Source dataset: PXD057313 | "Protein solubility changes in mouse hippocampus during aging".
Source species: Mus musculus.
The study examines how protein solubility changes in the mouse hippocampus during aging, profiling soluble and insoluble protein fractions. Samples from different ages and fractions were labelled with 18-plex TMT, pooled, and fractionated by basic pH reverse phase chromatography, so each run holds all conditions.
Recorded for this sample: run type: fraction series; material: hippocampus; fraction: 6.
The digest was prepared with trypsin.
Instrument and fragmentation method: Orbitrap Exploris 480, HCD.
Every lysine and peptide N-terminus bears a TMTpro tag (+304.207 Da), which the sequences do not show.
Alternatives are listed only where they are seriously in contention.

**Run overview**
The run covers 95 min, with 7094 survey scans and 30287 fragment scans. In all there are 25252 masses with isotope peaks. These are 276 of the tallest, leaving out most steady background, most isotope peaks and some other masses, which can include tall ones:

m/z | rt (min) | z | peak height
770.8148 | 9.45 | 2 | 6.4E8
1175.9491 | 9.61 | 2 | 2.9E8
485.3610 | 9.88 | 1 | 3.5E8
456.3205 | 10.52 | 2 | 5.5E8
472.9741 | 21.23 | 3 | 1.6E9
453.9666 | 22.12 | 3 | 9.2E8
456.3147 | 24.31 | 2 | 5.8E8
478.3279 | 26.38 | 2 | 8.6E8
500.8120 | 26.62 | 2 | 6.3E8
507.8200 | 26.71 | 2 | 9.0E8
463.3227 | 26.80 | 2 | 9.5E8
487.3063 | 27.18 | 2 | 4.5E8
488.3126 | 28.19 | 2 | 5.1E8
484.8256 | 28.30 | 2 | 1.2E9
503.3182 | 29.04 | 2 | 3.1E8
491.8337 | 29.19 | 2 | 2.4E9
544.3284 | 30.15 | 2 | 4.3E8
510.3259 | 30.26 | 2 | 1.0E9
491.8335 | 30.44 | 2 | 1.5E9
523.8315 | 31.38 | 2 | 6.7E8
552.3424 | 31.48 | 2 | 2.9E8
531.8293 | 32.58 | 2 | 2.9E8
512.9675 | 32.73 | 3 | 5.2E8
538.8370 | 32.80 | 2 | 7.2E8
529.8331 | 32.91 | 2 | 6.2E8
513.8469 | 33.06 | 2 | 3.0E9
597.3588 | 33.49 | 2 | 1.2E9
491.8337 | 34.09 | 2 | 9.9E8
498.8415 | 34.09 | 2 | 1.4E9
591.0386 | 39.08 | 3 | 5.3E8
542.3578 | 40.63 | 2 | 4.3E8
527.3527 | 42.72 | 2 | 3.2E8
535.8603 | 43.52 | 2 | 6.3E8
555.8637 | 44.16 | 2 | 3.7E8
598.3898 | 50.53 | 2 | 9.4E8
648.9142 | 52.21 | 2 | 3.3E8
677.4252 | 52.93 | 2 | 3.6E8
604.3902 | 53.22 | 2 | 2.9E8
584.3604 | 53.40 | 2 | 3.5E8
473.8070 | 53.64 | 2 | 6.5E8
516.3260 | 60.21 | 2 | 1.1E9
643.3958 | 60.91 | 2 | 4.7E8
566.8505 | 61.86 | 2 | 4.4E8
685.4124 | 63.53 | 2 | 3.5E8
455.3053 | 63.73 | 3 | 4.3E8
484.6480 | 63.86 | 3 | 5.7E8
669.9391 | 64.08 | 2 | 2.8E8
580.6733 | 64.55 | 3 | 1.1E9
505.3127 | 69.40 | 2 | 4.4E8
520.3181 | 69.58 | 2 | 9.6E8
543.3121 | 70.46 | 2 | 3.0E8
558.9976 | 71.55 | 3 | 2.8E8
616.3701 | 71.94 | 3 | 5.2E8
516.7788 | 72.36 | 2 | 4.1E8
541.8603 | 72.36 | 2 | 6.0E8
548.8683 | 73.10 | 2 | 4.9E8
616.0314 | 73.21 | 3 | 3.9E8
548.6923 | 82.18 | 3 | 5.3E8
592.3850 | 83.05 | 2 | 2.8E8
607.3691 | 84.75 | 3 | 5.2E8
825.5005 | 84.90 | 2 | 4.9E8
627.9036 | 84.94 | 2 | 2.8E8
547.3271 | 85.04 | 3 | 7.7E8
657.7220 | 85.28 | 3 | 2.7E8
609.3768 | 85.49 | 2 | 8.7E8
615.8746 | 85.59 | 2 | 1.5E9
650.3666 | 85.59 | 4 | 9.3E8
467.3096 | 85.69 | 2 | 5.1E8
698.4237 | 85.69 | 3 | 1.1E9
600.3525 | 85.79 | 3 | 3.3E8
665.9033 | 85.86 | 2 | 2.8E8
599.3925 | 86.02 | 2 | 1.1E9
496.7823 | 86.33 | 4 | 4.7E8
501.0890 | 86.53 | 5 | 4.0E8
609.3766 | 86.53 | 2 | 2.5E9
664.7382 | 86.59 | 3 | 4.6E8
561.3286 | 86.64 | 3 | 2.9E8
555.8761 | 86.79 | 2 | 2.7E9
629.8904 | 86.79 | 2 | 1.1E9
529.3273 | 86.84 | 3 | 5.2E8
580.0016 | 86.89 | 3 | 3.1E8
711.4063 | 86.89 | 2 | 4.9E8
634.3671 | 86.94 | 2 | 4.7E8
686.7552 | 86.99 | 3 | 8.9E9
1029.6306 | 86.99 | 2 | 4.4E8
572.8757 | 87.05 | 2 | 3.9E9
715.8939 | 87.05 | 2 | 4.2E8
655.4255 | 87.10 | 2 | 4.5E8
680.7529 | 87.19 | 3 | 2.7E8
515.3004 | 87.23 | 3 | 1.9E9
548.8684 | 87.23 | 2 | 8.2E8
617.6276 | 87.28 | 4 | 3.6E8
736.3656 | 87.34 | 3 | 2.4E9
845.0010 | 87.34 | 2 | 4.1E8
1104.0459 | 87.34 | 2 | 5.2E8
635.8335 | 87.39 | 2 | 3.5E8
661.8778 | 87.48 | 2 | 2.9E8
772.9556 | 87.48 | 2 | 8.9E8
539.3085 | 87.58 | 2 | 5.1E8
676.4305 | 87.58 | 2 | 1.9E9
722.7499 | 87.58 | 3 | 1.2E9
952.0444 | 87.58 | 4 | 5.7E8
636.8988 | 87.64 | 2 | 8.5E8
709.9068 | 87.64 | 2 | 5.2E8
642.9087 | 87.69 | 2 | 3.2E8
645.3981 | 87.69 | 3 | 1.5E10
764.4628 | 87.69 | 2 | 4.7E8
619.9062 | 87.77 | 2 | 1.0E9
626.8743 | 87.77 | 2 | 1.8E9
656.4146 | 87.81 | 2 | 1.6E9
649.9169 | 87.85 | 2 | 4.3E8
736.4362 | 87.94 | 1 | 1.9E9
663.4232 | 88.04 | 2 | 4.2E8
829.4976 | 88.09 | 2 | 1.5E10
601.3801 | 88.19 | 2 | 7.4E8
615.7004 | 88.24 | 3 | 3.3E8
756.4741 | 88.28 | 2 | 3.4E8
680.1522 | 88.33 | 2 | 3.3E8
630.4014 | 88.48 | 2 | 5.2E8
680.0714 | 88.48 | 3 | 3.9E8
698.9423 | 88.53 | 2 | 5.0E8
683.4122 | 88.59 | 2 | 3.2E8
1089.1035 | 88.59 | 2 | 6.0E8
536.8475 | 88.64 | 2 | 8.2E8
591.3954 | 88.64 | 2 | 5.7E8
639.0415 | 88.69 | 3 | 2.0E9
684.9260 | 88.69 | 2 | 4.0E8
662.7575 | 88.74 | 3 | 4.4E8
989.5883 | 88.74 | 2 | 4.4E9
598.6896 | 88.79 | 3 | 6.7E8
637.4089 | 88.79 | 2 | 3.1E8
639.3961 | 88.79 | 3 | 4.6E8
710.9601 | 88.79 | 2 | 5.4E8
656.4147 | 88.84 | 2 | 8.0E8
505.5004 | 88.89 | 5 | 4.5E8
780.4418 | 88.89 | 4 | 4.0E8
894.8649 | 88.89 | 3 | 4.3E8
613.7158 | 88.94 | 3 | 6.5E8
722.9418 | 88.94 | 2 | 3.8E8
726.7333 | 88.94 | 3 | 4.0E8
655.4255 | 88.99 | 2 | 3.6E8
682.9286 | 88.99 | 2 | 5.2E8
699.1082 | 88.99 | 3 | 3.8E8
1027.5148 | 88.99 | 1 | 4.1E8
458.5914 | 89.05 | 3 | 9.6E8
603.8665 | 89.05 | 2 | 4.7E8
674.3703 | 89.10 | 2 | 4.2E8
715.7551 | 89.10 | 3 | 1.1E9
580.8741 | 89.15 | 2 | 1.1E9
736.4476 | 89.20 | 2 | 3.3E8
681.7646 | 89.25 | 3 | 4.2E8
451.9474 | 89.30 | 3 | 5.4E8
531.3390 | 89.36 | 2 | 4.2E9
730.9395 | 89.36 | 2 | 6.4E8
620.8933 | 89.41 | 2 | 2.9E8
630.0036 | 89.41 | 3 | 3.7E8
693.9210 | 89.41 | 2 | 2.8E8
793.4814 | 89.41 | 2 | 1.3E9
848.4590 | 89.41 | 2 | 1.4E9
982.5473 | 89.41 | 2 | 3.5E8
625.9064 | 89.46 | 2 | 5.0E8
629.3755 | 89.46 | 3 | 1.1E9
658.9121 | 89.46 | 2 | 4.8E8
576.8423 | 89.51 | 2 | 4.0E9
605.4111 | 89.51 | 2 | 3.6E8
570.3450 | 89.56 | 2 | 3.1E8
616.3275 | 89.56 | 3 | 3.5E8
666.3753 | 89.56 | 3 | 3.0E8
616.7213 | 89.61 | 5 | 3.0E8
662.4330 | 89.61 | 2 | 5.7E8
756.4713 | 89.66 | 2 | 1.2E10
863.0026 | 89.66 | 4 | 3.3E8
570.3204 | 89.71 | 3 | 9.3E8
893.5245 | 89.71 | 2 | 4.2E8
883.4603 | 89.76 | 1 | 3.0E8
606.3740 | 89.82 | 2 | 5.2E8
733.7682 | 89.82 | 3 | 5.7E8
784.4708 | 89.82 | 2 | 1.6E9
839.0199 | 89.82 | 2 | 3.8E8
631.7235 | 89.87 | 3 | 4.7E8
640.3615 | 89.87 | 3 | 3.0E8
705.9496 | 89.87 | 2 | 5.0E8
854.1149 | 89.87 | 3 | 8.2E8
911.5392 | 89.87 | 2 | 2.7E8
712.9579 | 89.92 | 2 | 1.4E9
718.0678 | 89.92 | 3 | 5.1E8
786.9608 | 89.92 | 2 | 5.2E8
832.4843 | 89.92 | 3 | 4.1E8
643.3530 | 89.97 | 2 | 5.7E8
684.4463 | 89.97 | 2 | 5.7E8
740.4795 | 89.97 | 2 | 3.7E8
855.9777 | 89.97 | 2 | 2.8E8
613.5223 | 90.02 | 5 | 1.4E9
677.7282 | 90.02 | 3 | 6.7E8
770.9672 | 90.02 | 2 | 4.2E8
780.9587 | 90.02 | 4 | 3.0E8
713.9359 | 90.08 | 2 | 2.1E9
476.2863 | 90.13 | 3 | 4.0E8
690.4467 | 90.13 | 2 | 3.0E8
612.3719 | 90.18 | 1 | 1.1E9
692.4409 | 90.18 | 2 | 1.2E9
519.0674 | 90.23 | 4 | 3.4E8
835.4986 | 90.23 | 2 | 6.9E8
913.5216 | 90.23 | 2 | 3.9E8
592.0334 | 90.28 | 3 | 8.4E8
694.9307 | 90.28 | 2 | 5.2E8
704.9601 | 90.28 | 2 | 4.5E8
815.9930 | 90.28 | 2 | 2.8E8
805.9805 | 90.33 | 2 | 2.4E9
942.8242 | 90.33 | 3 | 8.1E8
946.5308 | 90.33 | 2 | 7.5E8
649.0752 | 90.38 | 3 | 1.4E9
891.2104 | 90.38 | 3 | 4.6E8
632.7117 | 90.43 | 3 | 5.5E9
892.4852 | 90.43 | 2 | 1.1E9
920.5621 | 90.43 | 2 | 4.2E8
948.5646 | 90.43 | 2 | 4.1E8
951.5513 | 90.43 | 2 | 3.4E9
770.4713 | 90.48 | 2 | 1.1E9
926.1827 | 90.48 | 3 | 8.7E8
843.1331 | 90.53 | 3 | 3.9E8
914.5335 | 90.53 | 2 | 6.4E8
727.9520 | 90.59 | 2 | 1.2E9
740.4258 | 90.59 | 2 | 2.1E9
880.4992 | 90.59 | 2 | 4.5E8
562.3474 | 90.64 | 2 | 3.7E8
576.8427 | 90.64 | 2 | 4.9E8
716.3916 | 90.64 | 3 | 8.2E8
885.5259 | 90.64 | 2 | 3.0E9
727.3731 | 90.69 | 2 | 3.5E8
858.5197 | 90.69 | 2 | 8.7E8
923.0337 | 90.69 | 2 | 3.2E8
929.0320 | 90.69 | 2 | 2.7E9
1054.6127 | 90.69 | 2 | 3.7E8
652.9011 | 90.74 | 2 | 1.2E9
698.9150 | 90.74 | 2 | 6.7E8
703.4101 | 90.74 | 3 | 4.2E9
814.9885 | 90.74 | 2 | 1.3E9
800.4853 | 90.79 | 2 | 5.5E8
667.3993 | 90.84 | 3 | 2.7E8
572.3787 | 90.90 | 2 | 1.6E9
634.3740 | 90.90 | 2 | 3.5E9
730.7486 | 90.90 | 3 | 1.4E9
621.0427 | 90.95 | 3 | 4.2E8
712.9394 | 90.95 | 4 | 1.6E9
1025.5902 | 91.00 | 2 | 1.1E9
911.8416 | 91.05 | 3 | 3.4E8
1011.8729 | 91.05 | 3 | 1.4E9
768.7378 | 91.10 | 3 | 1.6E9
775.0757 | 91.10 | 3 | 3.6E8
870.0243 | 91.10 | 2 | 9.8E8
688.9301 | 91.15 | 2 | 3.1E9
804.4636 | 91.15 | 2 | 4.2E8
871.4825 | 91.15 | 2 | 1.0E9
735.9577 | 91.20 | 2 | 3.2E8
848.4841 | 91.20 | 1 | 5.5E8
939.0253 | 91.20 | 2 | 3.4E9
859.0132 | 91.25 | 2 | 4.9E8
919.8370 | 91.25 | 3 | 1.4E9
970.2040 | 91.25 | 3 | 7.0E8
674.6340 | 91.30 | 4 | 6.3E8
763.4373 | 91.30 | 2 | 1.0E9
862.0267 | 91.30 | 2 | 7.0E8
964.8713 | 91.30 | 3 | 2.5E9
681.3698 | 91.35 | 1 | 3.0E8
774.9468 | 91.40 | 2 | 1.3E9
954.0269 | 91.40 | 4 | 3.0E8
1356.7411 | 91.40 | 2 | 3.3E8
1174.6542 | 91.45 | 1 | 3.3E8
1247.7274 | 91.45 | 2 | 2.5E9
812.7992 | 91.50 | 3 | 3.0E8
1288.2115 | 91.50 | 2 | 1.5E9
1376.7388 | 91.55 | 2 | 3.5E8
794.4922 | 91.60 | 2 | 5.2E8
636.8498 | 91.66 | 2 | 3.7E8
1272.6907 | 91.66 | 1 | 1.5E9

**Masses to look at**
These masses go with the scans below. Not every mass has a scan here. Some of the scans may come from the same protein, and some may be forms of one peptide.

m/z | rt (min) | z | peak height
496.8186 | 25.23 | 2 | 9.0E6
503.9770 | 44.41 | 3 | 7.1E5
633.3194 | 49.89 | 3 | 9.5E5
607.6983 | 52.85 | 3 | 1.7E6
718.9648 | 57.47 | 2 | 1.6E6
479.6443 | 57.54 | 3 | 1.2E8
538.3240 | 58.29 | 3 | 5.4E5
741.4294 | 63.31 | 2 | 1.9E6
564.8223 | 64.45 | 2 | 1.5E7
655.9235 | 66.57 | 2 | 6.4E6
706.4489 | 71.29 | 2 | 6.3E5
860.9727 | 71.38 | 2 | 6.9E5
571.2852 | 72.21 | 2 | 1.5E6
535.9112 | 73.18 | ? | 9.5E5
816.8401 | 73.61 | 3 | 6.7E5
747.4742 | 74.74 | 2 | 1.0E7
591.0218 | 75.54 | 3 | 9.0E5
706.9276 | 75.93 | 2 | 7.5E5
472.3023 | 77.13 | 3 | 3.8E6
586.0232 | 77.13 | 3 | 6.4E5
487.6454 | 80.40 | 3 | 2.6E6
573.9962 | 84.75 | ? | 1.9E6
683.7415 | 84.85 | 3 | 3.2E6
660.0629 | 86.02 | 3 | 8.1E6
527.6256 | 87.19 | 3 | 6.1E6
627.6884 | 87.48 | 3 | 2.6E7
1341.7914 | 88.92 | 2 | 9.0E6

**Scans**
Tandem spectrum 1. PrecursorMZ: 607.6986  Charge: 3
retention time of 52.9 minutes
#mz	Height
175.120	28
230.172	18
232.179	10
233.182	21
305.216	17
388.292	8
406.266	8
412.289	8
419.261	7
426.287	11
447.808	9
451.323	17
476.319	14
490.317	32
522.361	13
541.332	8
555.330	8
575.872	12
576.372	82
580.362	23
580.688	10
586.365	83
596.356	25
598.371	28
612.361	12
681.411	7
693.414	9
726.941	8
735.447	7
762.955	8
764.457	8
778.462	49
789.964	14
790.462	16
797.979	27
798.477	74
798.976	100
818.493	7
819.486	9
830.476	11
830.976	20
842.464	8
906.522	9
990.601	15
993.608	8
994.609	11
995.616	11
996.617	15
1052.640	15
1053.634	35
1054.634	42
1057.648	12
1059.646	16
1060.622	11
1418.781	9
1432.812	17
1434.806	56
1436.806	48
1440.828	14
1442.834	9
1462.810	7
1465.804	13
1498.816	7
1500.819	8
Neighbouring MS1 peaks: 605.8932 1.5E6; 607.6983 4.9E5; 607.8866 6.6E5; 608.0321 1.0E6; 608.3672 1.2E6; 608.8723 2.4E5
Peak annotations: [(175.120, "y1 +R"), (598.371, "y5"), (842.464, "y7 +PM[Oxidation]"), (419.261, "b1 +N"), (426.287, "b2 2+ +K"), (490.317, "b3 2+ +Q"), (612.361, "b5 2+ +PM[Oxidation]"), (681.411, "y6-CH4SO"), (778.462, "y7-CH4SO"), (906.522, "y8-CH4SO"), (1059.646, "b4-NH3"), (586.365, "precursor-CH4SO 3+"), (305.216, "intact tag")]
Sequence: NKQPM[Oxidation]PVNIR (90%)
Protein: Chromatin target of PRMT1 protein (Chtop, Q9CY57)

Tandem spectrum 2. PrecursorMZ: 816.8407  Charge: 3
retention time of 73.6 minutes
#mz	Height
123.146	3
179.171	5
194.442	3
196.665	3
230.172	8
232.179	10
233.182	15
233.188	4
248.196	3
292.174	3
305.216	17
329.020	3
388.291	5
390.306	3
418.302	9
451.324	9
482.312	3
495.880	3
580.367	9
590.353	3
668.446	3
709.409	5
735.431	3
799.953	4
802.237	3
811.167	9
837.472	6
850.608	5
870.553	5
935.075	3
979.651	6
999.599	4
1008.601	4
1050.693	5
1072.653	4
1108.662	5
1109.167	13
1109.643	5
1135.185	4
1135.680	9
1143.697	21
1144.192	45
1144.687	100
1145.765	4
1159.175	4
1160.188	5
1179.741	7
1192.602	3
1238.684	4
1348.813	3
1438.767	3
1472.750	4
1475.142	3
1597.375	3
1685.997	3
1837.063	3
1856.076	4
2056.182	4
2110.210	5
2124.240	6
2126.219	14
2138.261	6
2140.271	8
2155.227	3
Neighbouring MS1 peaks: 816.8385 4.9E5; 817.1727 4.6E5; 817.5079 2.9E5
Peak annotations: [(451.324, "y1 +K"), (580.367, "y2 +E"), (709.409, "y3 +E"), (837.472, "y4 +Q"), (735.431, "y7 2+ +AEK"), (799.953, "y8 2+ +E"), (418.302, "b1 +L"), (850.608, "b2 +K"), (979.651, "b3 +E"), (1050.693, "b4 +A"), (1179.741, "b5 +E"), (870.553, "b7 2+ +KQ"), (935.075, "b8 2+ +E"), (999.599, "b9 2+ +E"), (390.306, "a1"), (811.167, "precursor-NH3 3+"), (305.216, "intact tag")]
Sequence: LKEAEKQEEK (99%)
Protein: SLIT-ROBO Rho GTPase-activating protein 3 (Srgap3, Q812A2) (or a close relative)

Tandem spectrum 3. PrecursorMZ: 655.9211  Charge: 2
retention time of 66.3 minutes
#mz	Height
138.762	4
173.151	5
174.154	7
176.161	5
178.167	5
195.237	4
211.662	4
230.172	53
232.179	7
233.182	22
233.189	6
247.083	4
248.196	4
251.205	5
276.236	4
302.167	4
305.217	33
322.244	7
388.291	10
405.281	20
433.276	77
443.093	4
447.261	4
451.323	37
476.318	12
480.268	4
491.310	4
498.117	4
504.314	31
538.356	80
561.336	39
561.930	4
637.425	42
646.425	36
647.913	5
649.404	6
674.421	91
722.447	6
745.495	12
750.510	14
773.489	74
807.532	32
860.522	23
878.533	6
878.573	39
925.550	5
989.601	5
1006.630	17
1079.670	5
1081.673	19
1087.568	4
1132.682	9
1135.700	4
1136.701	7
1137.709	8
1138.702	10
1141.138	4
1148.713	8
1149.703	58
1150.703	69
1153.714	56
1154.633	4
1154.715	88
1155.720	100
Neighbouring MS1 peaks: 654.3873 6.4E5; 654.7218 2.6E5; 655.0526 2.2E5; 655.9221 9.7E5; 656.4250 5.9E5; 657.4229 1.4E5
Peak annotations: [(451.323, "y1 +K"), (538.356, "y2 +S"), (637.425, "y3 +V"), (750.510, "y4 +L"), (807.532, "y5 +G"), (878.573, "y6 +A"), (433.276, "b1 +Q"), (504.314, "b2 +A"), (561.336, "b3 +G"), (674.421, "b4 +L"), (773.489, "b5 +V"), (860.522, "b6 +S"), (405.281, "a1"), (476.318, "a2"), (646.425, "a4"), (745.495, "a5"), (305.217, "intact tag")]
Sequence: QAGLVSK (99%)
Protein: Enoyl-CoA hydratase, mitochondrial (Echs1, Q8BH95)

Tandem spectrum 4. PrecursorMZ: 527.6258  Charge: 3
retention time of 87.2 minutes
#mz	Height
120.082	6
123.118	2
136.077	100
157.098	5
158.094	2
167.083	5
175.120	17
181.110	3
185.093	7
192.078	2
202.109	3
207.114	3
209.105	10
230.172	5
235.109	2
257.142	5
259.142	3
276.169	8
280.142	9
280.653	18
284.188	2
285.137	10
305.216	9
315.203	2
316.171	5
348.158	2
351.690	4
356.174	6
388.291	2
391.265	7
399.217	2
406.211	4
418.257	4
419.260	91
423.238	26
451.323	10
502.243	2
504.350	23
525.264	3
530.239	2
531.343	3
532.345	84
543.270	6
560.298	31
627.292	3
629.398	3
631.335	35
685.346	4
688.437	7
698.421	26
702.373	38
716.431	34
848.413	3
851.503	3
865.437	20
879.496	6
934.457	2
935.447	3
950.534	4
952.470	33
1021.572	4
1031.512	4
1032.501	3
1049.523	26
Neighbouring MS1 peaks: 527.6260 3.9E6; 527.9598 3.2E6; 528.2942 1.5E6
Peak annotations: [(175.120, "y1 +R"), (276.169, "y2 +T"), (423.238, "y3 +F"), (560.298, "y4 +H"), (280.653, "y4 2+"), (631.335, "y5 +A"), (316.171, "y5 2+"), (702.373, "y6 +A"), (351.690, "y6 2+"), (865.437, "y7 +Y"), (952.470, "y8 +S"), (1049.523, "y9 +P"), (525.264, "y9 2+"), (419.260, "b1 +N"), (532.345, "b2 +L"), (629.398, "b3 +P"), (716.431, "b4 +S"), (879.496, "b5 +Y"), (950.534, "b6 +A"), (1021.572, "b7 +A"), (158.094, "y1-NH3"), (259.142, "y2-NH3"), (406.211, "y3-NH3"), (543.270, "y4-NH3"), (685.346, "y6-NH3"), (848.413, "y7-NH3"), (934.457, "y8-H2O"), (935.447, "y8-NH3"), (1031.512, "y9-H2O"), (1032.501, "y9-NH3"), (698.421, "b4-H2O"), (391.265, "a1"), (504.350, "a2"), (688.437, "a4"), (851.503, "a5"), (157.098, "int(PS-CO)"), (167.083, "int(PS-H2O)"), (181.110, "int(AH-CO)"), (185.093, "int(PS)"), (207.114, "int(YA-CO)"), (209.105, "int(AH)"), (235.109, "int(YA)"), (257.142, "int(HF-CO)"), (280.142, "int(AAH)"), (285.137, "int(HF)"), (348.158, "int(PSY)"), (356.174, "int(AHF)"), (627.292, "int(PSYAAH)"), (120.082, "imm(F)"), (136.077, "imm(Y)"), (305.216, "intact tag")]
Sequence: NLPSYAAHFTR (99%)
Protein: Protein C-mannosyl-transferase DPY19L3 (Dpy19l3, Q71B07)

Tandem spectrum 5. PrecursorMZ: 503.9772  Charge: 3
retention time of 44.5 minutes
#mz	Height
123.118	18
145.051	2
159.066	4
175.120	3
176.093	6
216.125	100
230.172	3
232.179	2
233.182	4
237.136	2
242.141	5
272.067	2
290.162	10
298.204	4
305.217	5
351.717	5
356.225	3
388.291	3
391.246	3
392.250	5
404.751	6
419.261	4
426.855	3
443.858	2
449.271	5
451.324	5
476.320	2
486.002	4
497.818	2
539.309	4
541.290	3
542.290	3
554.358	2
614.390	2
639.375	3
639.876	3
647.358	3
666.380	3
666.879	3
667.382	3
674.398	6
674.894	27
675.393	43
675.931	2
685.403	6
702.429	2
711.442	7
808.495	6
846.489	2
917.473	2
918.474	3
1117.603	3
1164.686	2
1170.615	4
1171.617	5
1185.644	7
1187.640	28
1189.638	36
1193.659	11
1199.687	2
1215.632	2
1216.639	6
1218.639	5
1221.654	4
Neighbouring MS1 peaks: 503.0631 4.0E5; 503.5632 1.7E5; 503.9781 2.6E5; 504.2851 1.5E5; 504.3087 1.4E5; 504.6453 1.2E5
Peak annotations: [(451.324, "y1 +K"), (614.390, "y2 +Y"), (711.442, "y3 +P"), (356.225, "y3 2+"), (808.495, "y4 +P"), (404.751, "y4 2+"), (392.250, "b1 +S"), (449.271, "b2 +G"), (702.429, "b4 +PR"), (351.717, "b4 2+"), (685.403, "b4-NH3"), (305.217, "intact tag")]
Sequence: SGPRPPYK (90%)
Protein: Brain-enriched guanylate kinase-associated protein (Begain, Q68EF6)

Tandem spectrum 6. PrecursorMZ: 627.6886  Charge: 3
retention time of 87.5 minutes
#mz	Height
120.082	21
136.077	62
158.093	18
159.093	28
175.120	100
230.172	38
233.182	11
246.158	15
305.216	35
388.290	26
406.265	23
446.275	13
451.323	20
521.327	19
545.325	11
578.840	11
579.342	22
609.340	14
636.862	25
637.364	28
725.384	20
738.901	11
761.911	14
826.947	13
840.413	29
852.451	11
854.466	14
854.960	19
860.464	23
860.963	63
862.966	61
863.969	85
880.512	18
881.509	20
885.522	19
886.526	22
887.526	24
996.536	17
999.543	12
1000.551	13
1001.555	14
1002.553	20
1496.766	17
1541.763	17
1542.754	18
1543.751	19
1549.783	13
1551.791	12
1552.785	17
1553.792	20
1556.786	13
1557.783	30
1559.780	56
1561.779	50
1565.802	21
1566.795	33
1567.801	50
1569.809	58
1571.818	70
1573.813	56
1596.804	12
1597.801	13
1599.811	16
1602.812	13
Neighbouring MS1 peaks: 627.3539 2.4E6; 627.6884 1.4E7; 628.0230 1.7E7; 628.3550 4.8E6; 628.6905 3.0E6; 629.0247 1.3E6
Peak annotations: [(175.120, "y1 +R"), (246.158, "y2 +A"), (446.275, "y4 +SL"), (609.340, "y5 +Y"), (521.327, "y6 2+ +K"), (578.840, "y7 2+ +D"), (406.265, "b1 +T"), (725.384, "b4 +FGD"), (840.413, "b5 +D"), (636.862, "b6 2+ +K"), (761.911, "b8 2+ +YS"), (158.093, "y1-NH3"), (120.082, "imm(F)"), (136.077, "imm(Y)"), (305.216, "intact tag"), (637.364, "b6 2+ isotope")]
Sequence: TFGDDKYSLAR (99%)
Protein: DIS3-like exonuclease 2 (Dis3l2, Q8CI75)

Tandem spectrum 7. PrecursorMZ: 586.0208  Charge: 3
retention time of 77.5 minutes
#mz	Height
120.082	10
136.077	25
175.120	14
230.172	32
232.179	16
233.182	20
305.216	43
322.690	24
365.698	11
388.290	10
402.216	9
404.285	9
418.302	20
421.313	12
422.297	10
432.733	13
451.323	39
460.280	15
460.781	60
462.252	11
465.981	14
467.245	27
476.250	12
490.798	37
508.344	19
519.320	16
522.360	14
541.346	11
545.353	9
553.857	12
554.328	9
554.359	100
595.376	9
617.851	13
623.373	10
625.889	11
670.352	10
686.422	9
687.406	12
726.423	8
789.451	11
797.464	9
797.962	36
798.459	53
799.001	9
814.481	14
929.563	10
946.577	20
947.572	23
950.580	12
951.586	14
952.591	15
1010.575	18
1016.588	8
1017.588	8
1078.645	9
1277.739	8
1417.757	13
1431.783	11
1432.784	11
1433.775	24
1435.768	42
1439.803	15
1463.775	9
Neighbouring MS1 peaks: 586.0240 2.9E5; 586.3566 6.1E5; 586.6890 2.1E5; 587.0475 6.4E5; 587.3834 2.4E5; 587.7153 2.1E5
Peak annotations: [(451.323, "y1 +K"), (522.360, "y2 +A"), (418.302, "b1 +L"), (617.851, "b7 2+"), (814.481, "b4-NH3"), (120.082, "imm(F)"), (305.216, "intact tag")]
Sequence: LRQEFQQAK (85%); else LRM[Oxidation]DLERAK (5%)
Another sequence also explains some of the peaks.
Protein: Partitioning defective 3 homolog (Pard3, Q99NH2)

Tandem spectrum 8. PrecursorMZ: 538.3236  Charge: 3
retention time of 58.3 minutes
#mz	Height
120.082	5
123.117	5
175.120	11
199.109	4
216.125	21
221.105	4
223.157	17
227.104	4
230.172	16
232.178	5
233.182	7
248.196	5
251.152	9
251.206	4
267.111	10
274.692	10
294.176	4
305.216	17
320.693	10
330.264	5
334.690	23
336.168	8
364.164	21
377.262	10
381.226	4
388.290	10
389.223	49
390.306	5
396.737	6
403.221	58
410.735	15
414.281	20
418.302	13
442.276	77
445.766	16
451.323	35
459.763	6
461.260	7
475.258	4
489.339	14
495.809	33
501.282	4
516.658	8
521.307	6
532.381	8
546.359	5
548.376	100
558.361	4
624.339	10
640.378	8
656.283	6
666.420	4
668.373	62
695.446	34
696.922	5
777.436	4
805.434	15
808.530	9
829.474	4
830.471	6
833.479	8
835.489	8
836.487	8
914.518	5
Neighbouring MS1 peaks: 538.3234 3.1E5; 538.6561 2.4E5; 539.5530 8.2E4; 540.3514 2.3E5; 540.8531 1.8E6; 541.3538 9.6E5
Peak annotations: [(451.323, "y1 +K"), (548.376, "y2 +P"), (274.692, "y2 2+"), (695.446, "y3 +F"), (808.530, "y4 +I"), (442.276, "b1 +H"), (668.373, "b3 +PE"), (334.690, "b3 2+"), (805.434, "b4 +H"), (403.221, "b4 2+"), (459.763, "b5 2+ +I"), (414.281, "a1"), (640.378, "a3"), (777.436, "a4"), (199.109, "int(PE-CO)"), (223.157, "int(HI-CO)"), (227.104, "int(PE)"), (251.152, "int(HI)"), (267.111, "int(EH)"), (364.164, "int(PEH)"), (120.082, "imm(F)"), (305.216, "intact tag")]
Sequence: HPEHIFPK (99%)
Protein: Small ribosomal subunit protein uS9m (Mrps9, Q9D7N3)

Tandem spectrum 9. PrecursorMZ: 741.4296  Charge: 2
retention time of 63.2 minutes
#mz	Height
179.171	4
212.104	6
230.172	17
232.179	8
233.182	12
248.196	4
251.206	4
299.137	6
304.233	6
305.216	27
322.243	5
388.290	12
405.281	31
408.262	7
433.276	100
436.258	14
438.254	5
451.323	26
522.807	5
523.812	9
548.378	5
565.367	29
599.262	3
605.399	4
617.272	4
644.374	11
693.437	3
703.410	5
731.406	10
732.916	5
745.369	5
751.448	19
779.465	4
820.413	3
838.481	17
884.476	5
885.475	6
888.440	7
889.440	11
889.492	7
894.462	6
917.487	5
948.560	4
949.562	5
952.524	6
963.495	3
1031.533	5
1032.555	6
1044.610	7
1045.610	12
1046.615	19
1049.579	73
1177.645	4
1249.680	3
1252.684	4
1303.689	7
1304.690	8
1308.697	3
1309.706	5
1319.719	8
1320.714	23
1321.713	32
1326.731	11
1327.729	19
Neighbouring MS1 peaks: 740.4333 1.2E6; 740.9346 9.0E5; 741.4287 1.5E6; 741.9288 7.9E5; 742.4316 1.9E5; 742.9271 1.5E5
Peak annotations: [(451.323, "y1 +K"), (565.367, "y2 +N"), (751.448, "y3 +W"), (838.481, "y4 +S"), (952.524, "y5 +N"), (1049.579, "y6 +P"), (433.276, "b1 +Q"), (644.374, "b3 +PN"), (731.406, "b4 +S"), (917.487, "b5 +W"), (1031.533, "b6 +N"), (1032.555, "y6-NH3"), (405.281, "a1"), (703.410, "a4"), (889.492, "a5"), (732.916, "precursor-NH3 2+"), (212.104, "int(PN)"), (299.137, "int(PNS)"), (599.262, "int(PNSWN)"), (305.216, "intact tag")]
Sequence: QPNSWNK (99%)
Protein: Trinucleotide repeat-containing gene 6B protein (Tnrc6b, Q8BKI2)

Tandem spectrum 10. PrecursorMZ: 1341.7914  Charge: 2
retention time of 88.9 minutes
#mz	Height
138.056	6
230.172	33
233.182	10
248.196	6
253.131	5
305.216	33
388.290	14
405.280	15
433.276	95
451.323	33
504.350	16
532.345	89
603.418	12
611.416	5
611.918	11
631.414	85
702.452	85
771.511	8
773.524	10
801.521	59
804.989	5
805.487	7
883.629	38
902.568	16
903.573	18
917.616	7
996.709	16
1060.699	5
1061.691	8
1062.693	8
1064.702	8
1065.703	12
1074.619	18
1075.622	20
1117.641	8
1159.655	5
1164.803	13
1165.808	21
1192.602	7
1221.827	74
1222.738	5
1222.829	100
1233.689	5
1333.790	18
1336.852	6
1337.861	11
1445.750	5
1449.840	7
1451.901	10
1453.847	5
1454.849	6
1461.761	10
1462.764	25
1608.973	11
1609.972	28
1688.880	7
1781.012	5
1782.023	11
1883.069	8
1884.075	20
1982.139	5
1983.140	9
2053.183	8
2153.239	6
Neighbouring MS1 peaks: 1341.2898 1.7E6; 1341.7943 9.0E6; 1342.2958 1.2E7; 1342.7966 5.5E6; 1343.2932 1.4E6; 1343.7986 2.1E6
Peak annotations: [(451.323, "y1 +K"), (883.629, "y2 +K"), (996.709, "y3 +L"), (1164.803, "y5 +PA"), (1221.827, "y6 +G"), (1336.852, "y7 +D"), (1608.973, "y10 +GTN"), (804.989, "y10 2+"), (1781.012, "y12 +GD"), (433.276, "b1 +Q"), (532.345, "b2 +V"), (631.414, "b3 +V"), (702.452, "b4 +A"), (801.521, "b5 +V"), (902.568, "b6 +T"), (1074.619, "b8 +GD"), (1461.761, "b12"), (405.280, "a1"), (504.350, "a2"), (603.418, "a3"), (773.524, "a5"), (305.216, "intact tag"), (805.487, "y10 2+ isotope"), (903.573, "b6 isotope"), (1075.622, "b8 isotope"), (1222.829, "y6 isotope")]
Sequence: QVVAVTGDGTNDGPALKK (99%)
Protein: Plasma membrane calcium-transporting ATPase 1 (Atp2b1, G5E829) (or a close relative)

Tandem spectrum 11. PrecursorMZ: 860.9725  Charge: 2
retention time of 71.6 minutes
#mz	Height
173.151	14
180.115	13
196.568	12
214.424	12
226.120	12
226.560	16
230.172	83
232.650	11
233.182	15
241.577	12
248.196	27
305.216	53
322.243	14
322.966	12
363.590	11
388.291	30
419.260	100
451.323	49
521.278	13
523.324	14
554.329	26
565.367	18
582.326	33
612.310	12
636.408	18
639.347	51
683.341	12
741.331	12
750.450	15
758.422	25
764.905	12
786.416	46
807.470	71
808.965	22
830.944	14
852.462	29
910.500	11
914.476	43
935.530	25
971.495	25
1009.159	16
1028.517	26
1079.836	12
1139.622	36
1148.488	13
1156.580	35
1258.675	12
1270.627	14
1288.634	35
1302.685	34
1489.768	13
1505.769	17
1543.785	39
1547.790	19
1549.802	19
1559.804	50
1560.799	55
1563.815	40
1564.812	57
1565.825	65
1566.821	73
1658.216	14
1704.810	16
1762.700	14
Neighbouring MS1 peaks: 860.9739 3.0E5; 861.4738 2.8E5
Peak annotations: [(451.323, "y1 +K"), (565.367, "y2 +N"), (750.450, "y4 +GQ"), (807.470, "y5 +G"), (935.530, "y6 +Q"), (1139.622, "y8 +GF"), (1302.685, "y9 +Y"), (419.260, "b1 +N"), (582.326, "b2 +Y"), (639.347, "b3 +G"), (786.416, "b4 +F"), (914.476, "b5 +Q"), (971.495, "b6 +G"), (1028.517, "b7 +G"), (1156.580, "b8 +Q"), (1270.627, "b9 +N"), (554.329, "a2"), (758.422, "a4"), (852.462, "precursor-NH3 2+"), (305.216, "intact tag")]
Sequence: NYGFQGGQNK (99%)
Protein: Cell surface hyaluronidase (Cemip2, Q5FWI3)

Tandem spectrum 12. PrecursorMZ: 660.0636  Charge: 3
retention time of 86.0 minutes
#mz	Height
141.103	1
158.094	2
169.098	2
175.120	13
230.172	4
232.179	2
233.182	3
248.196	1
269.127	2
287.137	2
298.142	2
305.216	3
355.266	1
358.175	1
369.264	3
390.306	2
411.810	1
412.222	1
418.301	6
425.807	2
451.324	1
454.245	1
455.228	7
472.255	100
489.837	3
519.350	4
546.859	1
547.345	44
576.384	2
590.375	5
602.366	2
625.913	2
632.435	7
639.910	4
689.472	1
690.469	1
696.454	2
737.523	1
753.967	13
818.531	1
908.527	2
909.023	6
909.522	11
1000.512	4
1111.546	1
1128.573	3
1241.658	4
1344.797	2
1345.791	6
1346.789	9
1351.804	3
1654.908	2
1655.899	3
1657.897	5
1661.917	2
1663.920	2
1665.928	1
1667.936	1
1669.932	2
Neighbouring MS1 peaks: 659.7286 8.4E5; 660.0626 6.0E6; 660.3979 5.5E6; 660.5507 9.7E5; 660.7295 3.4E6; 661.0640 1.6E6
Peak annotations: [(175.120, "y1 +R"), (472.255, "y4 +PAE"), (1000.512, "y10"), (1128.573, "y11 +Q"), (1241.658, "y12 +I"), (737.523, "b1 +K"), (369.264, "b1 2+"), (425.807, "b2 2+ +I"), (489.837, "b3 2+ +Q"), (546.859, "b5 2+ +GG"), (590.375, "b6 2+ +S"), (639.910, "b7 2+ +V"), (696.454, "b8 2+ +L"), (753.967, "b9 2+ +D"), (158.094, "y1-NH3"), (287.137, "y2-NH3"), (358.175, "y3-NH3"), (454.245, "y4-H2O"), (455.228, "y4-NH3"), (1111.546, "y11-NH3"), (141.103, "int(PA-CO)"), (169.098, "int(PA)"), (298.142, "int(PAE)"), (305.216, "intact tag")]
Sequence: KIQGGSVLDPAER (99%)
Protein: Dystonin (Dst, S4R1P5)

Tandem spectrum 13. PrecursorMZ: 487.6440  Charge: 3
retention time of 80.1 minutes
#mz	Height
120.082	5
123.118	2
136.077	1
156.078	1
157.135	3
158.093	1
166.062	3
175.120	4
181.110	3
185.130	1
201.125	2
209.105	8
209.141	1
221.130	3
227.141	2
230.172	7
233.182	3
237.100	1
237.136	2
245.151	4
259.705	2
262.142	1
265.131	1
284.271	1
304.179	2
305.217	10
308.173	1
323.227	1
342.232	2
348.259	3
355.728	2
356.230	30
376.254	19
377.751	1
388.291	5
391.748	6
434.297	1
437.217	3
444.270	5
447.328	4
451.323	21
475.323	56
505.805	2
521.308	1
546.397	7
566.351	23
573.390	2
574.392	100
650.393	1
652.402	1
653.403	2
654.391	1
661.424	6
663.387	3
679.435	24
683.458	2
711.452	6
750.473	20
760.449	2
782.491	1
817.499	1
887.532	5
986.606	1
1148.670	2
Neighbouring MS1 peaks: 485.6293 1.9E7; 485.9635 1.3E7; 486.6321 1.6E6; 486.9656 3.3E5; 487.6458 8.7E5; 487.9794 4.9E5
Peak annotations: [(451.323, "y1 +K"), (566.351, "y2 +D"), (679.435, "y3 +L"), (750.473, "y4 +A"), (887.532, "y5 +H"), (444.270, "y5 2+"), (986.606, "y6 +V"), (376.254, "b1 +A"), (475.323, "b2 +V"), (574.392, "b3 +V"), (711.452, "b4 +H"), (356.230, "b4 2+"), (782.491, "b5 +A"), (391.748, "b5 2+"), (505.805, "b7 2+ +LD"), (434.297, "y1-NH3"), (661.424, "y3-H2O"), (348.259, "a1"), (447.328, "a2"), (546.397, "a3"), (683.458, "a4"), (157.135, "int(AL-CO)"), (181.110, "int(HA-CO)"), (185.130, "int(AL)"), (209.105, "int(HA)"), (209.141, "int(VH-CO)"), (237.136, "int(VH)"), (308.173, "int(VHA)"), (437.217, "int(HALD)"), (305.217, "intact tag")]
Sequence: AVVHALDK (99%)
Protein: Ectopic P granules protein 5 homolog (Epg5, Q80TA9)

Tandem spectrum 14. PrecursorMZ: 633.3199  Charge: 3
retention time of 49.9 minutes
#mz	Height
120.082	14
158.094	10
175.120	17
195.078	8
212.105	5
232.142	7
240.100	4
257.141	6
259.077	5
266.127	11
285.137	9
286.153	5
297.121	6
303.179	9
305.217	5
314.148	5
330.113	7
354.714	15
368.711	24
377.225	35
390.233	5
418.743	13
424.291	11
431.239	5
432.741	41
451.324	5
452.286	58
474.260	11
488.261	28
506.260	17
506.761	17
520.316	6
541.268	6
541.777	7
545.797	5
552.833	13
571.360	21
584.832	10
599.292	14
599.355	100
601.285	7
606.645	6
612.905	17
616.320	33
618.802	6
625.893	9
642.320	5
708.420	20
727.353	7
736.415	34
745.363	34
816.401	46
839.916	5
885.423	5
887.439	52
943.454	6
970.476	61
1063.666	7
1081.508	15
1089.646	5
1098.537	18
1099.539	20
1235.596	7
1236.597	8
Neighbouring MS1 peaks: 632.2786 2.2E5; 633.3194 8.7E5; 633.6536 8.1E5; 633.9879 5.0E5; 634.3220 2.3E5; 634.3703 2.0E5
Peak annotations: [(175.120, "y1 +R"), (232.142, "y2 +G"), (303.179, "y3 +A"), (431.239, "y4 +Q"), (488.261, "y5 +G"), (616.320, "y6 +Q"), (745.363, "y7 +E"), (816.401, "y8 +A"), (887.439, "y9 +A"), (452.286, "b1 +F"), (599.355, "b2 +F"), (736.415, "b3 +H"), (368.711, "b3 2+"), (432.741, "b4 2+ +Q"), (506.260, "b5 2+ +M[Oxidation]"), (541.777, "b6 2+ +A"), (158.094, "y1-NH3"), (286.153, "y3-NH3"), (599.292, "y6-NH3"), (727.353, "y7-H2O"), (970.476, "y10-CH4SO"), (1098.537, "y11-CH4SO"), (1235.596, "y12-CH4SO"), (424.291, "a1"), (571.360, "a2"), (708.420, "a3"), (257.141, "int(FH-CO)"), (266.127, "int(HQ)"), (285.137, "int(FH)"), (314.148, "int(QGQ)"), (120.082, "imm(F)"), (305.217, "intact tag"), (506.761, "b5 2+ isotope"), (1099.539, "y11-CH4SO isotope"), (1236.597, "y12-CH4SO isotope")]
Sequence: FFHQM[Oxidation]AAEQGQAGR (99%)
Protein: Proline dehydrogenase 1, mitochondrial (Prodh, Q9WU79)

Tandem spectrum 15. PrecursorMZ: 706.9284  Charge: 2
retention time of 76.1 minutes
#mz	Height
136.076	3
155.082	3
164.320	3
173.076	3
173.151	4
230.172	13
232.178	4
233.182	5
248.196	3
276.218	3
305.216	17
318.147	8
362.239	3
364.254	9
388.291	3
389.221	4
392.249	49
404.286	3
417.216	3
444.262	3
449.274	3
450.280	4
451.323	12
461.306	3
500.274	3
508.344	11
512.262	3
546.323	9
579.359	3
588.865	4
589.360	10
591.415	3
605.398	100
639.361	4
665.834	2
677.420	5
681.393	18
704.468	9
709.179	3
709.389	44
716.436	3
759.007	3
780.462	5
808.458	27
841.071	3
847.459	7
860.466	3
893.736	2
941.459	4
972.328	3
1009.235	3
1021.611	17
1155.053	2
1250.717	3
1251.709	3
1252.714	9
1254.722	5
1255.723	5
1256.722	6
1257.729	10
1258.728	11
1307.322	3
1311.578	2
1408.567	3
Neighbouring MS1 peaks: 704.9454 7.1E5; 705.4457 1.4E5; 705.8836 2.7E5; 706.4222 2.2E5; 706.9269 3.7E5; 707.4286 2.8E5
Peak annotations: [(451.323, "y1 +K"), (508.344, "y2 +G"), (605.398, "y3 +P"), (704.468, "y4 +V"), (1021.611, "y7 +PGY"), (392.249, "b1 +S"), (546.323, "b3 +PG"), (709.389, "b4 +Y"), (808.458, "b5 +V"), (364.254, "a1"), (461.306, "a2"), (681.393, "a4"), (780.462, "a5"), (155.082, "int(PG)"), (318.147, "int(PGY)"), (417.216, "int(PGYV)"), (136.076, "imm(Y)"), (305.216, "intact tag")]
Sequence: SPGYVPGK (98%)
Protein: Cell surface hyaluronidase (Cemip2, Q5FWI3)

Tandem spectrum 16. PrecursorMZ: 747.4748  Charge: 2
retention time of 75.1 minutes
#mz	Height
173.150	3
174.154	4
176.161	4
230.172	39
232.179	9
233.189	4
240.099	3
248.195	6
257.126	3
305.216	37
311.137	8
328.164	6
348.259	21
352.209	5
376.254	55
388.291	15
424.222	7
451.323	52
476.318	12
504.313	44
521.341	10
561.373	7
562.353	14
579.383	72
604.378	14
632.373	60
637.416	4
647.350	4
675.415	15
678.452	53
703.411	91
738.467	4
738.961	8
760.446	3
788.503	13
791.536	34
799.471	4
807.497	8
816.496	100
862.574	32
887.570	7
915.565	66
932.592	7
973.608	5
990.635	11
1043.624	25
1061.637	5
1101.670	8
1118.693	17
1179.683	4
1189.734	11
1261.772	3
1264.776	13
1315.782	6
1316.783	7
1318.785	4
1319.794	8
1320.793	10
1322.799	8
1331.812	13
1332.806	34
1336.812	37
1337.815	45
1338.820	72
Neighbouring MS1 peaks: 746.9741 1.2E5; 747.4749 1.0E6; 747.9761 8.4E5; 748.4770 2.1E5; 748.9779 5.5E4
Peak annotations: [(451.323, "y1 +K"), (579.383, "y2 +Q"), (678.452, "y3 +V"), (791.536, "y4 +L"), (862.574, "y5 +A"), (990.635, "y6 +Q"), (1118.693, "y7 +Q"), (376.254, "b1 +A"), (504.313, "b2 +Q"), (632.373, "b3 +Q"), (703.411, "b4 +A"), (816.496, "b5 +L"), (915.565, "b6 +V"), (1043.624, "b7 +Q"), (561.373, "y2-H2O"), (562.353, "y2-NH3"), (973.608, "y6-NH3"), (1101.670, "y7-NH3"), (799.471, "b5-NH3"), (348.259, "a1"), (476.318, "a2"), (604.378, "a3"), (675.415, "a4"), (788.503, "a5"), (887.570, "a6"), (738.467, "precursor-H2O 2+"), (738.961, "precursor-NH3 2+"), (257.126, "int(QQ)"), (328.164, "int(QQA)"), (305.216, "intact tag")]
Sequence: AQQALVQK (99%)
Protein: ATP synthase peripheral stalk subunit b, mitochondrial (Atp5pb, Q9CQQ7)

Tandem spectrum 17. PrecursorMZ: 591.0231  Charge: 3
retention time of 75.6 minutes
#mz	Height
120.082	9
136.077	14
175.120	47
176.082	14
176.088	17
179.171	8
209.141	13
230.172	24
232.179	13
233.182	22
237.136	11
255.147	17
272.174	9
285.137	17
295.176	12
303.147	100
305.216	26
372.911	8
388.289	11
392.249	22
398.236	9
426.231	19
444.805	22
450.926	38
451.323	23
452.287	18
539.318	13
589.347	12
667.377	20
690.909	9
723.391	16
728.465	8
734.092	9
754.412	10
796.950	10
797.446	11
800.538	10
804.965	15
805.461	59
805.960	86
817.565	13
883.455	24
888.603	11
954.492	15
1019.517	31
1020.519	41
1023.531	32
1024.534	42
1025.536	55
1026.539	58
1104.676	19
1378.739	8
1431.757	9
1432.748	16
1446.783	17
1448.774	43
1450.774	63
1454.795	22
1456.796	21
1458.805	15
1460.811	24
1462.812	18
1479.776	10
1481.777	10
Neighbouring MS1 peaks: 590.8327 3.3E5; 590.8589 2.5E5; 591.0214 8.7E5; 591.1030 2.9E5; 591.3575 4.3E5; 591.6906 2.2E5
Peak annotations: [(175.120, "y1 +R"), (817.565, "y4 +PLK"), (888.603, "y5 +A"), (444.805, "y5 2+"), (1104.676, "y7 +SE"), (392.249, "b1 +S"), (539.318, "b2 +F"), (667.377, "b3 +Q"), (754.412, "b4 +S"), (883.455, "b5 +E"), (954.492, "b6 +A"), (800.538, "y4-NH3"), (120.082, "imm(F)"), (305.216, "intact tag")]
Sequence: SFQSEAPLKR (99%)
Protein: Centriolar coiled-coil protein of 110 kDa (Ccp110, Q7TSH4)

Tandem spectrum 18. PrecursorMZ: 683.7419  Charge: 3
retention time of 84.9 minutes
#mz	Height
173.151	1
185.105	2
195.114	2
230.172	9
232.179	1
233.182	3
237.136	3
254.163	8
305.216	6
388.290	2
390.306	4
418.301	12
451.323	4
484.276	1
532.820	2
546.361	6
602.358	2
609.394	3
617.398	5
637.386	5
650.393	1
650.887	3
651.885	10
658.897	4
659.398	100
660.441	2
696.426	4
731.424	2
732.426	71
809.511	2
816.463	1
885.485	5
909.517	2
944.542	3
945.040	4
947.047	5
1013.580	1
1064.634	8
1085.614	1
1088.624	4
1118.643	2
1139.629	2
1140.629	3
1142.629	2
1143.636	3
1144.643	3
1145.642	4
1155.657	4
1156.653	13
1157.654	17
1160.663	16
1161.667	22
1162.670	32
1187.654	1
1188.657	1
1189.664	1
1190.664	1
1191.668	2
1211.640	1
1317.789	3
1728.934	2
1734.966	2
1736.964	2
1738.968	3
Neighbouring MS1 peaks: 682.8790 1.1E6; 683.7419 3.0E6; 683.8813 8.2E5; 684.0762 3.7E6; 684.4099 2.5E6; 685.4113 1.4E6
Peak annotations: [(451.323, "y1 +K"), (609.394, "y3 +GT"), (696.426, "y4 +S"), (809.511, "y5 +L"), (1064.634, "y8 +PGT"), (532.820, "y8 2+"), (1317.789, "y10 +PR"), (659.398, "y10 2+"), (816.463, "y13 2+ +QAD"), (418.301, "b1 +L"), (546.361, "b2 +Q"), (617.398, "b3 +A"), (732.426, "b4 +D"), (602.358, "y9-NH3 2+"), (650.393, "y10-H2O 2+"), (650.887, "y10-NH3 2+"), (390.306, "a1"), (254.163, "int(PR)"), (305.216, "intact tag")]
Sequence: LQADPRPGTLSGTK (99%)
Protein: Octanoyl-[acyl-carrier-protein]:protein N-octanoyltransferase LIPT2, mitochondrial (Lipt2, Q9D009)

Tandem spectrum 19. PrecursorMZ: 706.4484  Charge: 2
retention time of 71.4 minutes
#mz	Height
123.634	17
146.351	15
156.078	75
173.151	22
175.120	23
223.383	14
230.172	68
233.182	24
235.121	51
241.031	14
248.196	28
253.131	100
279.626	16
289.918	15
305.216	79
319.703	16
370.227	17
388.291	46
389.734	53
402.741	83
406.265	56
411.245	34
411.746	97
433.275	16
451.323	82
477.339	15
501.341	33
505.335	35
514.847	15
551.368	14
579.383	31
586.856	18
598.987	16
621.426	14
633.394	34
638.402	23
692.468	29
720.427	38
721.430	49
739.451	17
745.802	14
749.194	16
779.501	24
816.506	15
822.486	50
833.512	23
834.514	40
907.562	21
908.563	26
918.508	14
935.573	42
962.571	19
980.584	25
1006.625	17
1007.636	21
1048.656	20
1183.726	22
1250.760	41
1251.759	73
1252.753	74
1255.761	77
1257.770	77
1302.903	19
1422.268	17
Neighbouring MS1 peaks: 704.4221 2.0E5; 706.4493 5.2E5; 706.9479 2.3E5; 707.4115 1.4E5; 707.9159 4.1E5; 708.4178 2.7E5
Peak annotations: [(451.323, "y1 +K"), (579.383, "y2 +Q"), (692.468, "y3 +L"), (779.501, "y4 +S"), (907.562, "y5 +Q"), (1006.625, "y6 +V"), (406.265, "b1 +T"), (505.335, "b2 +V"), (633.394, "b3 +Q"), (720.427, "b4 +S"), (833.512, "b5 +L"), (477.339, "a2"), (305.216, "intact tag"), (1007.636, "y6 isotope")]
Sequence: TVQSLQK (99%)
Protein: Rho GTPase-activating protein 25 (Arhgap25, Q8BYW1)

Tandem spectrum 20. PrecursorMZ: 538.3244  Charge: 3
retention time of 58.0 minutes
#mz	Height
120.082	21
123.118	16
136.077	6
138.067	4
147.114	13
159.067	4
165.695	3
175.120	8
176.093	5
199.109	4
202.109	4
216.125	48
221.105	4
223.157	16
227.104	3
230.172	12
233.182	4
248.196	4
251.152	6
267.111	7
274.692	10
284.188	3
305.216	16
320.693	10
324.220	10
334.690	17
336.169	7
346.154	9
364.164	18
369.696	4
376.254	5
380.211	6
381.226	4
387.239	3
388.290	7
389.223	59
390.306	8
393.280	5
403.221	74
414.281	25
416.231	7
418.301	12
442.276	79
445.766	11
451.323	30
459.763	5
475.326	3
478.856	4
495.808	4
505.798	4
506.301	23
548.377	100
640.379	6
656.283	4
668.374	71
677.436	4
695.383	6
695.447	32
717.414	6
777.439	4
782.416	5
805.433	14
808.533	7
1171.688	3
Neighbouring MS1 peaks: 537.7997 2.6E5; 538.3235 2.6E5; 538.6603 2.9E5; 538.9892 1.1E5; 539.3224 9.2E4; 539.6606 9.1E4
Same precursor as scan 8 and at about the same time. The peaks in common include scan 8's b4, b4 2+, b5 2+, y1, y2, y2 2+, y3 and y4.
Peak annotations: [(451.323, "y1 +K"), (548.377, "y2 +P"), (274.692, "y2 2+"), (695.447, "y3 +F"), (808.533, "y4 +I"), (1171.688, "y7 +PEH"), (442.276, "b1 +H"), (668.374, "b3 +PE"), (334.690, "b3 2+"), (805.433, "b4 +H"), (403.221, "b4 2+"), (459.763, "b5 2+ +I"), (677.436, "y3-H2O"), (414.281, "a1"), (640.379, "a3"), (777.439, "a4"), (199.109, "int(PE-CO)"), (223.157, "int(HI-CO)"), (227.104, "int(PE)"), (251.152, "int(HI)"), (267.111, "int(EH)"), (346.154, "int(PEH-H2O)"), (364.164, "int(PEH)"), (120.082, "imm(F)"), (305.216, "intact tag")]
Sequence: HPEHIFPK (99%)
Protein: Small ribosomal subunit protein uS9m (Mrps9, Q9D7N3)

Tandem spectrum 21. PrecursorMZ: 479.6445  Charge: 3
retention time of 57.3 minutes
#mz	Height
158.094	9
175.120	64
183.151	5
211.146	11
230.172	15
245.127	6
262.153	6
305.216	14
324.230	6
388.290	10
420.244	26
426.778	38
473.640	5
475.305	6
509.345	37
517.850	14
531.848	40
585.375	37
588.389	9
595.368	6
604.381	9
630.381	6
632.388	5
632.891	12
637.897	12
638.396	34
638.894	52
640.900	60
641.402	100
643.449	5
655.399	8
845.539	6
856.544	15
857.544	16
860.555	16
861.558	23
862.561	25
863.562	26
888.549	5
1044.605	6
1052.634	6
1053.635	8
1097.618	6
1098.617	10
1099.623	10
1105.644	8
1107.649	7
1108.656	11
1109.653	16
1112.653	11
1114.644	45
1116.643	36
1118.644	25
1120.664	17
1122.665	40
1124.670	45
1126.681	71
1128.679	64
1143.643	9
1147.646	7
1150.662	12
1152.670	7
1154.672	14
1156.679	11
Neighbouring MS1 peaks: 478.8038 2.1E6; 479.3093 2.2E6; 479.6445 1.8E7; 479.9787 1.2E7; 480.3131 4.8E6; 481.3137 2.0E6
Peak annotations: [(175.120, "y1 +R"), (262.153, "y2 +S"), (585.375, "y5 +PLI"), (509.345, "y6 2+ +K"), (420.244, "b1 +D"), (426.778, "b2 2+ +K"), (475.305, "b3 2+ +P"), (531.848, "b4 2+ +L"), (588.389, "b5 2+ +I"), (158.094, "y1-NH3"), (245.127, "y2-NH3"), (473.640, "precursor-H2O 3+"), (324.230, "int(PLI)"), (643.449, "int(KPL)"), (305.216, "intact tag")]
Sequence: DKPLISR (99%)
Protein: Plasma membrane calcium-transporting ATPase 1 (Atp2b1, G5E829) (or a close relative)

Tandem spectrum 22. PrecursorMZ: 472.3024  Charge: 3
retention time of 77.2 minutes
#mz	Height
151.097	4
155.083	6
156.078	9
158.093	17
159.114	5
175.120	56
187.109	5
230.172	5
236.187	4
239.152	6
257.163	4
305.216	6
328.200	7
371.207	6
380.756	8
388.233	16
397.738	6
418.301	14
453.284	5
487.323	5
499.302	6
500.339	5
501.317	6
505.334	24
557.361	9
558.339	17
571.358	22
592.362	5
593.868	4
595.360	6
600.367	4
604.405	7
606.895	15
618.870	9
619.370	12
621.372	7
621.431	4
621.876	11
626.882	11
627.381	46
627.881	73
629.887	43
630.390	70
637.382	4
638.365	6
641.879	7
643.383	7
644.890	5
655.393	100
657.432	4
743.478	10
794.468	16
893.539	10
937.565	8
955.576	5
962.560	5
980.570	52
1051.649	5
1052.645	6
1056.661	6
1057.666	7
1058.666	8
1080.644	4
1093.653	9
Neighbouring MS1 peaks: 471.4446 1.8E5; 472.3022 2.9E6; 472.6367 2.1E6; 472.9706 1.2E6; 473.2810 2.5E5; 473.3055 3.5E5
Peak annotations: [(175.120, "y1 +R"), (388.233, "y4 +GGV"), (501.317, "y5 +I"), (558.339, "y6 +G"), (655.393, "y7 +P"), (328.200, "y7 2+"), (499.302, "y10 2+ +SVR"), (418.301, "b1 +L"), (505.334, "b2 +S"), (604.405, "b3 +V"), (380.756, "b4 2+ +R"), (571.358, "b9 2+"), (158.093, "y1-NH3"), (257.163, "y2-NH3"), (371.207, "y4-NH3"), (638.365, "y7-NH3"), (794.468, "y8-NH3"), (397.738, "y8-NH3 2+"), (893.539, "y9-NH3"), (980.570, "y10-NH3"), (487.323, "b2-H2O"), (743.478, "b4-NH3"), (155.083, "int(PG)"), (159.114, "int(SV-CO)"), (187.109, "int(SV)"), (305.216, "intact tag")]
Sequence: LSVRPGIGGVR (99%)
Protein: Polymerase delta-interacting protein 3 (Poldip3, Q8BG81)

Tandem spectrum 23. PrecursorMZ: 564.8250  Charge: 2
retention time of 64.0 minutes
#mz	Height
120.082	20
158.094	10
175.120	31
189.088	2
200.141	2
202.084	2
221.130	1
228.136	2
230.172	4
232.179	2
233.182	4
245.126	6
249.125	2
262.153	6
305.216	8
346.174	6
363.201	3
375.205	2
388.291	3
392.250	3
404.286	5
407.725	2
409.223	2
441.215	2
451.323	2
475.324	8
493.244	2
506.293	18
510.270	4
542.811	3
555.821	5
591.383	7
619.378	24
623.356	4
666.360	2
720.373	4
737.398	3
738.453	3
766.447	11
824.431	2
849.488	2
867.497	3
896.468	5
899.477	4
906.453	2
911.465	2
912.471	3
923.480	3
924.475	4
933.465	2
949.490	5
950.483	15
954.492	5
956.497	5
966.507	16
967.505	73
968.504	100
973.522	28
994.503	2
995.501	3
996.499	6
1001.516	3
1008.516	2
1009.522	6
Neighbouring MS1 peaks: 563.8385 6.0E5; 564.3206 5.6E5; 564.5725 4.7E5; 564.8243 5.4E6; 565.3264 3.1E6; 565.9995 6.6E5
Peak annotations: [(175.120, "y1 +R"), (262.153, "y2 +S"), (363.201, "y3 +T"), (510.270, "y4 +F"), (623.356, "y5 +I"), (737.398, "y6 +N"), (392.250, "b1 +S"), (506.293, "b2 +N"), (619.378, "b3 +I"), (766.447, "b4 +F"), (867.497, "b5 +T"), (158.094, "y1-NH3"), (245.126, "y2-NH3"), (346.174, "y3-NH3"), (493.244, "y4-NH3"), (720.373, "y6-NH3"), (849.488, "b5-H2O"), (591.383, "a3"), (738.453, "a4"), (555.821, "precursor-H2O 2+"), (375.205, "int(NIF)"), (120.082, "imm(F)"), (305.216, "intact tag")]
Sequence: SNIFTSR (80%); else SNLFTSR (20%)
Leucine and isoleucine cannot be told apart here.
Protein: Arf-GAP with GTPase, ANK repeat and PH domain-containing protein 1 (Agap1, Q8BXK8) (or a close relative)

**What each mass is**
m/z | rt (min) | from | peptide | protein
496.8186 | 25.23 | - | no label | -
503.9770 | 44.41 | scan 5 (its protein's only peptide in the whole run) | SGPRPPYK | Begain (rests on one peptide)
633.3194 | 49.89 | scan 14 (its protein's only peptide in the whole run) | FFHQM[Oxidation]AAEQGQAGR | Prodh (rests on one peptide)
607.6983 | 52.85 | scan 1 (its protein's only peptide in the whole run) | NKQPM[Oxidation]PVNIR | Chtop (rests on one peptide)
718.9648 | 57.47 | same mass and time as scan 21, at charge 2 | DKPLISR | Atp2b1 (or a close relative)
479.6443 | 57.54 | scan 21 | DKPLISR | Atp2b1 (or a close relative)
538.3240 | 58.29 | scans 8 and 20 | HPEHIFPK | Mrps9
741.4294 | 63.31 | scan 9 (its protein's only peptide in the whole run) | QPNSWNK | Tnrc6b (rests on one peptide)
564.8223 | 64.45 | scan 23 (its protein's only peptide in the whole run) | SNIFTSR (I or L uncertain) | Agap1 (or a close relative) (rests on one peptide)
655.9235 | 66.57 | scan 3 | QAGLVSK | Echs1
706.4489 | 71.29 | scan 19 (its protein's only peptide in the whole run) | TVQSLQK | Arhgap25 (rests on one peptide)
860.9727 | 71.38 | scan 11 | NYGFQGGQNK | Cemip2
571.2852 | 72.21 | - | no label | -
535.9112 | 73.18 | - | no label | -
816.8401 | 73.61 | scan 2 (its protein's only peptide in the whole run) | LKEAEKQEEK | Srgap3 (or a close relative) (rests on one peptide)
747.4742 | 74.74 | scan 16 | AQQALVQK | Atp5pb
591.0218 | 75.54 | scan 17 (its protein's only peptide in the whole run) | SFQSEAPLKR | Ccp110 (rests on one peptide)
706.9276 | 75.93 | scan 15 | SPGYVPGK | Cemip2
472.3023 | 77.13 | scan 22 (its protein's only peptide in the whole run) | LSVRPGIGGVR | Poldip3 (rests on one peptide)
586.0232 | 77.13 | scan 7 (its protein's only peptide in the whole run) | LRQEFQQAK | Pard3 (rests on one peptide)
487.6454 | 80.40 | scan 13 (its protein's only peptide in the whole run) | AVVHALDK | Epg5 (rests on one peptide)
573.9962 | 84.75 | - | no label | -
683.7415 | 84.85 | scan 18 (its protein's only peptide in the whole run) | LQADPRPGTLSGTK | Lipt2 (rests on one peptide)
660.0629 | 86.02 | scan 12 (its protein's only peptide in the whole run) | KIQGGSVLDPAER | Dst (rests on one peptide)
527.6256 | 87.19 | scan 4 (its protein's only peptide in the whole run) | NLPSYAAHFTR | Dpy19l3 (rests on one peptide)
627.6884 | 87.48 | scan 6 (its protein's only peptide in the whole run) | TFGDDKYSLAR | Dis3l2 (rests on one peptide)
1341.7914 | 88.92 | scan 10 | QVVAVTGDGTNDGPALKK | Atp2b1 (or a close relative)

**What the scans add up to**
- Scans 10 and 21: 2 peptides of Plasma membrane calcium-transporting ATPase 1 (Atp2b1, G5E829). These scans cover residues 790-807 and 920-926 of its 1220 residues. Each could also come from a close relative.
- Scans 11 and 15: 2 peptides of Cell surface hyaluronidase (Cemip2, Q5FWI3). These scans cover residues 24-31 and 837-846 of its 1383 residues.